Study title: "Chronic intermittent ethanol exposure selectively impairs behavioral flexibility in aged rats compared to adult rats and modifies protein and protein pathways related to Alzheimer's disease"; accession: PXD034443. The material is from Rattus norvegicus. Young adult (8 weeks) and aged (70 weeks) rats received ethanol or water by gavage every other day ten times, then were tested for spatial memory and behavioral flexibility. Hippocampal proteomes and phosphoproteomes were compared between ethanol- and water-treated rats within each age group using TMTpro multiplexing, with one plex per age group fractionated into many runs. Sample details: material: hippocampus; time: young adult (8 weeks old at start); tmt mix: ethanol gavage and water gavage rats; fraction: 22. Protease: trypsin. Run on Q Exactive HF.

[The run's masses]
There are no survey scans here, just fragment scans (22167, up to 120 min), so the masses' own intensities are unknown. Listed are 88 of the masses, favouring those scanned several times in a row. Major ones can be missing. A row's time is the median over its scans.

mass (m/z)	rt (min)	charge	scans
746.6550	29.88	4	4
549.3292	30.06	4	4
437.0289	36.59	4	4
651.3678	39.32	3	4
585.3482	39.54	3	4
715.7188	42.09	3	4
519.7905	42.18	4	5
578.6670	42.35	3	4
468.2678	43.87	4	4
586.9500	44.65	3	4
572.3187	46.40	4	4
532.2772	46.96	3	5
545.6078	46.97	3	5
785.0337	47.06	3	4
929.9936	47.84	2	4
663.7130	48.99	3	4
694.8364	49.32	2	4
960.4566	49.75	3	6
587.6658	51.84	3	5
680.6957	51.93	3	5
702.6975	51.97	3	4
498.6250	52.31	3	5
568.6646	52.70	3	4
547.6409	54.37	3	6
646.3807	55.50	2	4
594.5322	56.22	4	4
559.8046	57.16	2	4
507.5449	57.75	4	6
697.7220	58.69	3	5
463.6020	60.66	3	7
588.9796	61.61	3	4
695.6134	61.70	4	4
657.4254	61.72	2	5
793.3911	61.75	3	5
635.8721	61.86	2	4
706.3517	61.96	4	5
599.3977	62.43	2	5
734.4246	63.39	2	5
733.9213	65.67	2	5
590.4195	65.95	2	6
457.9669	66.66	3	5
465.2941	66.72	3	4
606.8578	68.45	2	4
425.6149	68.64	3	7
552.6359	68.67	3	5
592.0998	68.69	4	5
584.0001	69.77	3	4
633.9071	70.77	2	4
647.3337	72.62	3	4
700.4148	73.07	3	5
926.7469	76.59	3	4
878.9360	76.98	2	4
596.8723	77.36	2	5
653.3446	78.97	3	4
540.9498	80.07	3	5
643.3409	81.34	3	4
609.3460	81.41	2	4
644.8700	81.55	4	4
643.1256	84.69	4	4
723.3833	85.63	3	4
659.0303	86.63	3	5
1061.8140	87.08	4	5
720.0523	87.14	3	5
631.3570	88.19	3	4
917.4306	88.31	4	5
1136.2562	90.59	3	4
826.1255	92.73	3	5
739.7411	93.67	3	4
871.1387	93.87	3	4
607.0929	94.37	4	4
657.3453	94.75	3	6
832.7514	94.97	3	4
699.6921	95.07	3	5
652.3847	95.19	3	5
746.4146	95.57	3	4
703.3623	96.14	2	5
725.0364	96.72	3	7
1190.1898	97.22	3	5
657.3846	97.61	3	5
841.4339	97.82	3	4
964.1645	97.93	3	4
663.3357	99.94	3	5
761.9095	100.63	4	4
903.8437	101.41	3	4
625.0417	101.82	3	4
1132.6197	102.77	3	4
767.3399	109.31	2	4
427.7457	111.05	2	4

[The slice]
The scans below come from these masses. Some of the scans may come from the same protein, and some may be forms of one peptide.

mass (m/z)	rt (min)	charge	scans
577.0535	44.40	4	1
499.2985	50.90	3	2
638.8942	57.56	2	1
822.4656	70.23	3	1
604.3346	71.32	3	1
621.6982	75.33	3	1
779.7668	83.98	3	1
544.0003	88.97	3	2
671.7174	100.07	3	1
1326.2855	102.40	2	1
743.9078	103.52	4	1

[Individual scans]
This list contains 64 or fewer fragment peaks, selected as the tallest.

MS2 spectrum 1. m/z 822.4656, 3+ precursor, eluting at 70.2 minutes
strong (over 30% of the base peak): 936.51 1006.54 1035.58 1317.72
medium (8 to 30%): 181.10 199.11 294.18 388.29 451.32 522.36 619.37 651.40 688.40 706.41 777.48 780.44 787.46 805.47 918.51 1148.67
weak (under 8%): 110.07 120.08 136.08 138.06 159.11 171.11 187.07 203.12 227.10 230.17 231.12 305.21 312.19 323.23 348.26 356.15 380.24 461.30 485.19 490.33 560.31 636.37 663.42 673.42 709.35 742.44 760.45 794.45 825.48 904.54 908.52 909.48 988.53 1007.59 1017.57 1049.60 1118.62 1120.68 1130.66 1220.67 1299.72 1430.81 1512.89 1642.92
Interpretation: K[TMTpro]GESVMVLPTLPEEEAK[TMTpro], very strong
Source protein: Peroxiredoxin-6 (Prdx6, O35244)
Assignments: 451.32 y1+; 522.36 y2+; 651.40 y3+; 780.44 y4+; 909.48 y5+; 1006.54 y6+; 560.31 y7++; 1220.67 y8+; 1317.72 y9+; 1430.81 y10+; 988.53 y15++; 490.33 b2+; 619.37 b3+; 706.41 b4+; 805.47 b5+; 936.51 b6+; 1035.58 b7+; 1148.67 b8+; 1299.72 y9-H2O+; 688.40 b4-H2O+; 787.46 b5-H2O+; 918.51 b6-H2O+; 1017.57 b7-H2O+; 1130.66 b8-H2O+; 777.48 a5+; 908.52 a6+; 1007.59 a7+; 171.11 int PT-CO; 181.10 int PT-H2O; 187.07 int GE; 199.11 int PT; 203.12 int VM-CO; 227.10 int PE; 231.12 int VM; 294.18 int LPT-H2O; 312.19 int LPT; 356.15 int PEE; 485.19 int PEEE; 305.21 tag ion

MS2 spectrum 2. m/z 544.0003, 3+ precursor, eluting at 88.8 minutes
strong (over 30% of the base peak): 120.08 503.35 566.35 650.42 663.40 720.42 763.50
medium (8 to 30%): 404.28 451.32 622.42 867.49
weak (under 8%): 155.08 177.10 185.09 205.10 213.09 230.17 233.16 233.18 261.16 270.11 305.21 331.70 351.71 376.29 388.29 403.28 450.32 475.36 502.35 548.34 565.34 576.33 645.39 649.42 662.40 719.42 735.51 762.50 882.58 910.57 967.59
Interpretation: [TMTpro]-VVFIFGPDK[TMTpro], very strong
Source protein: Peroxiredoxin-6 (Prdx6, O35244)
Assignments: 451.32 y1+; 566.35 y2+; 663.40 y3+; 720.42 y4+; 867.49 y5+; 404.28 b1+; 503.35 b2+; 650.42 b3+; 763.50 b4+; 910.57 b5+; 967.59 b6+; 548.34 y2-H2O+; 645.39 y3-H2O+; 351.71 y4-H2O++; 376.29 a1+; 475.36 a2+; 622.42 a3+; 735.51 a4+; 882.58 a5+; 155.08 int GP; 177.10 int FG-CO; 185.09 int PD-CO; 205.10 int FG; 213.09 int PD; 233.16 int FI-CO; 261.16 int FI; 270.11 int GPD; 120.08 F immonium; 305.21 tag ion

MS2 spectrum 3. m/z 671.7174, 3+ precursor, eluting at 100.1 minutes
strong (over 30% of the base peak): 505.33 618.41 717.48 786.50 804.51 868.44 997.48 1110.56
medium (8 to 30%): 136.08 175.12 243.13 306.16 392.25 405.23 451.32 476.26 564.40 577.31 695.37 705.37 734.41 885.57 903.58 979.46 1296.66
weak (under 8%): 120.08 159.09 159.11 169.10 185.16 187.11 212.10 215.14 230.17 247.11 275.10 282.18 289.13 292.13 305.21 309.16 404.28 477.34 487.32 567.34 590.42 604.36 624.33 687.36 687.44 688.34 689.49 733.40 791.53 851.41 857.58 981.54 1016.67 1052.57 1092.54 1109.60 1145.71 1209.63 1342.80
Interpretation: [TMTpro]-SLLVSVLEYQTAVMR, very strong
Source protein: Coatomer subunit beta' (Copb2, O35142)
Assignments: 175.12 y1+; 306.16 y2+; 405.23 y3+; 476.26 y4+; 577.31 y5+; 705.37 y6+; 868.44 y7+; 997.48 y8+; 1110.56 y9+; 1209.63 y10+; 1296.66 y11+; 392.25 b1+; 505.33 b2+; 618.41 b3+; 717.48 b4+; 804.51 b5+; 903.58 b6+; 1016.67 b7+; 1145.71 b8+; 289.13 y2-NH3+; 687.36 y6-H2O+; 688.34 y6-NH3+; 851.41 y7-NH3+; 979.46 y8-H2O+; 1092.54 y9-H2O+; 487.32 b2-H2O+; 786.50 b5-H2O+; 885.57 b6-H2O+; 477.34 a2+; 590.42 a3+; 689.49 a4+; 159.11 int VS-CO; 169.10 int VS-H2O; 187.11 int VS; 215.14 int LE-CO; 243.13 int LE; 292.13 int YQ; 136.08 Y immonium; 305.21 tag ion

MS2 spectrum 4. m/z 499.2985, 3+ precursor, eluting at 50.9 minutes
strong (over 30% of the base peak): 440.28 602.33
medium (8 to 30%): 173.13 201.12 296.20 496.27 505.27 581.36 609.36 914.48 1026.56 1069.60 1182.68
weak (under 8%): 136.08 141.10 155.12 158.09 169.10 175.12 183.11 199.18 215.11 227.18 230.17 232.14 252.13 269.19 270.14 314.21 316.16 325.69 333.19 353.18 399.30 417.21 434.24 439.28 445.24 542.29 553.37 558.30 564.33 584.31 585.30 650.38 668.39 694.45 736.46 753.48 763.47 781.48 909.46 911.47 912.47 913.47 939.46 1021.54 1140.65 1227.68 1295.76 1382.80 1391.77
Interpretation: [TMTpro]-LSILYPATTGR, strong
Source protein: Peroxiredoxin-6 (Prdx6, O35244)
Assignments: 175.12 y1+; 232.14 y2+; 333.19 y3+; 434.24 y4+; 505.27 y5+; 602.33 y6+; 158.09 y1-NH3+; 215.11 y2-NH3+; 316.16 y3-NH3+; 417.21 y4-NH3+; 584.31 y6-H2O+; 585.30 y6-NH3+; 252.13 int PAT-H2O; 270.14 int PAT; 296.20 int SIL-H2O; 314.21 int SIL; 136.08 Y immonium

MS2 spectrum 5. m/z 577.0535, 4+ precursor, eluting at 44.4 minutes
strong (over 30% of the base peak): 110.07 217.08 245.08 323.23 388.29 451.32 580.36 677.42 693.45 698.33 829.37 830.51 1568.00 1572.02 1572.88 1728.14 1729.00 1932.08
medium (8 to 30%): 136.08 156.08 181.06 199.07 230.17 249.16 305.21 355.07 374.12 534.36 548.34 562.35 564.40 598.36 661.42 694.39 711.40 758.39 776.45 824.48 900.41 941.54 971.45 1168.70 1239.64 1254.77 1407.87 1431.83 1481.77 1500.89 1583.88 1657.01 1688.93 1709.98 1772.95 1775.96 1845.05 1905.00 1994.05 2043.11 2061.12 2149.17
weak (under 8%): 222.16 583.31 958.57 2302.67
Interpretation: [TMTpro]-DEESGGGSNPLQHLEK[TMTpro], strong
Source protein: Coatomer subunit gamma-1 (Copg1, Q4AEF8)
Assignments: 451.32 y1+; 580.36 y2+; 693.45 y3+; 830.51 y4+; 958.57 y5+; 1168.70 y7+; 562.35 y2-H2O+; 941.54 y5-NH3+; 110.07 H immonium; 305.21 tag ion

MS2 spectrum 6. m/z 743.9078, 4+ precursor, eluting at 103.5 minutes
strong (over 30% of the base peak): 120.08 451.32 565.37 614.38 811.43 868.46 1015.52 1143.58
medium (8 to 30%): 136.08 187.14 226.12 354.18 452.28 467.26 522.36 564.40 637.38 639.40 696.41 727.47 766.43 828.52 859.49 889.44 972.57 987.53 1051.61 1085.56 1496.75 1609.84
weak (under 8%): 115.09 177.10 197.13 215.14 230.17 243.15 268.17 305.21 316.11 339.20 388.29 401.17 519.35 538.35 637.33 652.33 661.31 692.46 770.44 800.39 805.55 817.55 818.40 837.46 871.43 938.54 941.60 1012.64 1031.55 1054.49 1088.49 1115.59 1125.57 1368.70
Interpretation: [TMTpro]-FLMDGFQPQQLSTYALTLYK[TMTpro], very strong
Source protein: RAB, member of RAS oncogene family like 2 (Rabl2, A0A0G2QC52)
Assignments: 451.32 y1+; 614.38 y2+; 727.47 y3+; 828.52 y4+; 941.60 y5+; 1012.64 y6+; 452.28 b1+; 565.37 b2+; 696.41 b3+; 811.43 b4+; 868.46 b5+; 1015.52 b6+; 1143.58 b7+; 1368.70 b9+; 1496.75 b10+; 1609.84 b11+; 1125.57 b7-H2O+; 987.53 a6+; 1115.59 a7+; 187.14 int LT-CO; 197.13 int LT-H2O; 215.14 int LT; 226.12 int QP; 354.18 int QPQ; 467.26 int PQQL; 120.08 F immonium; 136.08 Y immonium; 305.21 tag ion

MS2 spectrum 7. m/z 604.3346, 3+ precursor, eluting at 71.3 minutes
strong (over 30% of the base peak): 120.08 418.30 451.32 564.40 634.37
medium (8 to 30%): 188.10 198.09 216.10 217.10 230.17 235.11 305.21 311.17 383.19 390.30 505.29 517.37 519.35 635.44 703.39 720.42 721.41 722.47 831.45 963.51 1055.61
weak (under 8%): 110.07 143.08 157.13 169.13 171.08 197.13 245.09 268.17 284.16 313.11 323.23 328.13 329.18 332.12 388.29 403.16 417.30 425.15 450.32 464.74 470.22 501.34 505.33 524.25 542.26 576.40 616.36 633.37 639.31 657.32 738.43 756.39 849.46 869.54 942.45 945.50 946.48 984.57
Interpretation: NTIGSSPVADFSAIK[TMTpro], very strong
Source protein: Epidermal growth factor receptor pathway substrate 15 (Eps15, A0A8I5YC99)
Assignments: 451.32 y1+; 564.40 y2+; 635.44 y3+; 722.47 y4+; 869.54 y5+; 984.57 y6+; 1055.61 y7+; 216.10 b2+; 329.18 b3+; 657.32 b7+; 756.39 b8+; 942.45 b10+; 198.09 b2-H2O+; 311.17 b3-H2O+; 542.26 b6-H2O+; 639.31 b7-H2O+; 188.10 a2+; 169.13 int PV-CO; 197.13 int PV; 217.10 int FS-H2O; 235.11 int FS; 268.17 int PVA; 284.16 int SPV; 383.19 int PVAD; 120.08 F immonium; 305.21 tag ion

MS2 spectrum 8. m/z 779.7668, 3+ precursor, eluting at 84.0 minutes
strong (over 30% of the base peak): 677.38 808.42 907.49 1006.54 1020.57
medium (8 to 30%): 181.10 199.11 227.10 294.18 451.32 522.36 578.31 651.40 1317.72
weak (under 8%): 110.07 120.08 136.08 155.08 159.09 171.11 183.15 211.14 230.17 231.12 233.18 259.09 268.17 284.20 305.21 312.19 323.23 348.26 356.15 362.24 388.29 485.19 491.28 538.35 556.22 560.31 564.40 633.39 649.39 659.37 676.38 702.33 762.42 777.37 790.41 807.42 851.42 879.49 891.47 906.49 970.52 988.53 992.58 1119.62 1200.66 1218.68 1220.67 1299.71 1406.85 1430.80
Against scan 1, this peptide measures about 128.10 Da lighter. Shared peaks include that scan's y1+, y2+, y3+, y6+, y8+, y9+, y10+ and y15++. Moved by the same mass: scan 1's b2+ to 362.24 (b1+ here), b3+ to 491.28 (b2+ here), b4+ to 578.31 (b3+ here), b5+ to 677.38 (b4+ here), b6+ to 808.42 (b5+ here).
Interpretation: [TMTpro]-GESVMVLPTLPEEEAK[TMTpro], very strong
Source protein: Peroxiredoxin-6 (Prdx6, O35244)
Assignments: 451.32 y1+; 522.36 y2+; 651.40 y3+; 1006.54 y6+; 1119.62 y7+; 1220.67 y8+; 1317.72 y9+; 659.37 y9++; 1430.80 y10+; 988.53 y15++; 362.24 b1+; 491.28 b2+; 578.31 b3+; 677.38 b4+; 808.42 b5+; 907.49 b6+; 1020.57 b7+; 1218.68 b9+; 633.39 y3-H2O+; 891.47 y5-H2O+; 1299.71 y9-H2O+; 790.41 b5-H2O+; 1200.66 b9-H2O+; 649.39 a4+; 879.49 a6+; 992.58 a7+; 171.11 int PT-CO; 181.10 int PT-H2O; 183.15 int LP-CO; 199.11 int PT; 211.14 int LP; 227.10 int PE; 231.12 int VM; 259.09 int EE; 294.18 int LPT-H2O; 312.19 int LPT; 356.15 int PEE; 485.19 int PEEE; 556.22 int PEEEA; 305.21 tag ion

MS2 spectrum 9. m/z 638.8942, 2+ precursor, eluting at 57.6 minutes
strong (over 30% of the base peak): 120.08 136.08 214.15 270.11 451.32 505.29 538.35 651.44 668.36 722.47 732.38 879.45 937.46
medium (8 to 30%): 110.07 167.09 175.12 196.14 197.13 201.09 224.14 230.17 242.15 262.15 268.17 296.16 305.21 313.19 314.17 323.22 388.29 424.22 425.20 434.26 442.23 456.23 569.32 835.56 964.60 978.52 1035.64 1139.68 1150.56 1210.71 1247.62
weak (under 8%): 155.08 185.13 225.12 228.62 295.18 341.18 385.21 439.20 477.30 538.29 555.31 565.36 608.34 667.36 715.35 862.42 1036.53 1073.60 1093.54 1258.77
Interpretation: QLAELAISK[TMTpro], very strong
Source protein: Coatomer subunit beta' (Copb2, O35142)
Assignments: 451.32 y1+; 538.35 y2+; 651.44 y3+; 722.47 y4+; 835.56 y5+; 964.60 y6+; 1035.64 y7+; 242.15 b2+; 313.19 b3+; 442.23 b4+; 555.31 b5+; 224.14 b2-H2O+; 225.12 b2-NH3+; 295.18 b3-H2O+; 296.16 b3-NH3+; 424.22 b4-H2O+; 425.20 b4-NH3+; 538.29 b5-NH3+; 608.34 b6-H2O+; 214.15 a2+; 314.17 int LAE; 385.21 int AELA; 305.21 tag ion

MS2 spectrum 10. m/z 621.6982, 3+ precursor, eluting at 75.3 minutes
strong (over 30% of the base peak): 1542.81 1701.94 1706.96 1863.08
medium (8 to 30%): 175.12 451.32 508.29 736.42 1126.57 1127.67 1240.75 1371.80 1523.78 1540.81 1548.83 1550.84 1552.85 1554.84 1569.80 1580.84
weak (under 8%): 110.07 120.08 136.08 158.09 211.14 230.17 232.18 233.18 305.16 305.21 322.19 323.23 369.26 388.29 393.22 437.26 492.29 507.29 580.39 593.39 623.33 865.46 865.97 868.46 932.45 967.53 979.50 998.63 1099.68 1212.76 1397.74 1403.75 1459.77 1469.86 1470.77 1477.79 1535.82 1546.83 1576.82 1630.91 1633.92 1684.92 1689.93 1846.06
Interpretation: [TMTpro]-K[TMTpro]FNELMVAFR, very strong
Source protein: NADPH-dependent 3-demethoxyubiquinone 3-hydroxylase, mitochondrial (Coq7, Q63619)
Assignments: 175.12 y1+; 322.19 y2+; 393.22 y3+; 492.29 y4+; 623.33 y5+; 736.42 y6+; 865.46 y7+; 979.50 y8+; 1126.57 y9+; 369.26 b1++; 998.63 b3+; 1127.67 b4+; 1240.75 b5+; 1371.80 b6+; 158.09 y1-NH3+; 305.16 y2-NH3+; 1099.68 a4+; 1212.76 a5+; 1863.08 parent+; 120.08 F immonium; 305.21 tag ion

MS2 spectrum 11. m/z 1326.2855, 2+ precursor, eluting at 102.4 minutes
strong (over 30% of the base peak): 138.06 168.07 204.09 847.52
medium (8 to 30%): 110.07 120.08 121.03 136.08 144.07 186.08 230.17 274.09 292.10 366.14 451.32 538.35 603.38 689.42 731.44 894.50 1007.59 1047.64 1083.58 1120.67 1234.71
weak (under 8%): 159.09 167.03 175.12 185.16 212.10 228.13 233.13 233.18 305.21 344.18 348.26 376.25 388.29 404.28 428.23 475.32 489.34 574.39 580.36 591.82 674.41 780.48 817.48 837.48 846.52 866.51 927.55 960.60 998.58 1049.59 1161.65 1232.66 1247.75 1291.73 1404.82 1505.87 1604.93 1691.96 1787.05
Interpretation: [TMTpro]-ALNAGYILNGLTVSIPGLEK[TMTpro], very strong
Source protein: Coatomer subunit gamma-1 (Copg1, Q4AEF8)
Assignments: 451.32 y1+; 580.36 y2+; 847.52 y5+; 960.60 y6+; 1047.64 y7+; 1247.75 y9+; 376.25 b1+; 489.34 b2+; 603.38 b3+; 674.41 b4+; 731.44 b5+; 894.50 b6+; 1007.59 b7+; 1120.67 b8+; 1234.71 b9+; 1291.73 b10+; 1404.82 b11+; 1505.87 b12+; 1604.93 b13+; 1691.96 b14+; 1787.05 b15-H2O+; 348.26 a1+; 866.51 a6+; 136.08 Y immonium; 305.21 tag ion

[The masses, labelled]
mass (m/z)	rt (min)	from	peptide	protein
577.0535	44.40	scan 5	[TMTpro]-DEESGGGSNPLQHLEK[TMTpro]	Copg1
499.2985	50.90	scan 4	[TMTpro]-LSILYPATTGR	Prdx6
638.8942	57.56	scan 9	QLAELAISK[TMTpro]	Copb2
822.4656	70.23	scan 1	K[TMTpro]GESVMVLPTLPEEEAK[TMTpro]	Prdx6
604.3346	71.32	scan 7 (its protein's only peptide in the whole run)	NTIGSSPVADFSAIK[TMTpro]	Eps15 (rests on one peptide)
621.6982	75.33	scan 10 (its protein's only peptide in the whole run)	[TMTpro]-K[TMTpro]FNELMVAFR	Coq7 (rests on one peptide)
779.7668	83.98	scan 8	[TMTpro]-GESVMVLPTLPEEEAK[TMTpro]	Prdx6
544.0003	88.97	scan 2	[TMTpro]-VVFIFGPDK[TMTpro]	Prdx6
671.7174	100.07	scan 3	[TMTpro]-SLLVSVLEYQTAVMR	Copb2
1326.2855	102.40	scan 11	[TMTpro]-ALNAGYILNGLTVSIPGLEK[TMTpro]	Copg1
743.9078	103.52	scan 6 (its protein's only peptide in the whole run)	[TMTpro]-FLMDGFQPQQLSTYALTLYK[TMTpro]	Rabl2 (rests on one peptide)

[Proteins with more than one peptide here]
- Scans 1, 2, 4 and 8: 4 peptides of Peroxiredoxin-6 (Prdx6, O35244). These scans cover residues 133-141, 145-155 and 183-199 of its 224 residues.
- Scans 3 and 9: 2 peptides of Coatomer subunit beta' (Copb2, O35142). These scans cover residues 586-600 and 672-680 of its 905 residues.
- Scans 5 and 11: 2 peptides of Coatomer subunit gamma-1 (Copg1, Q4AEF8). These scans cover residues 9-24 and 541-560 of its 874 residues.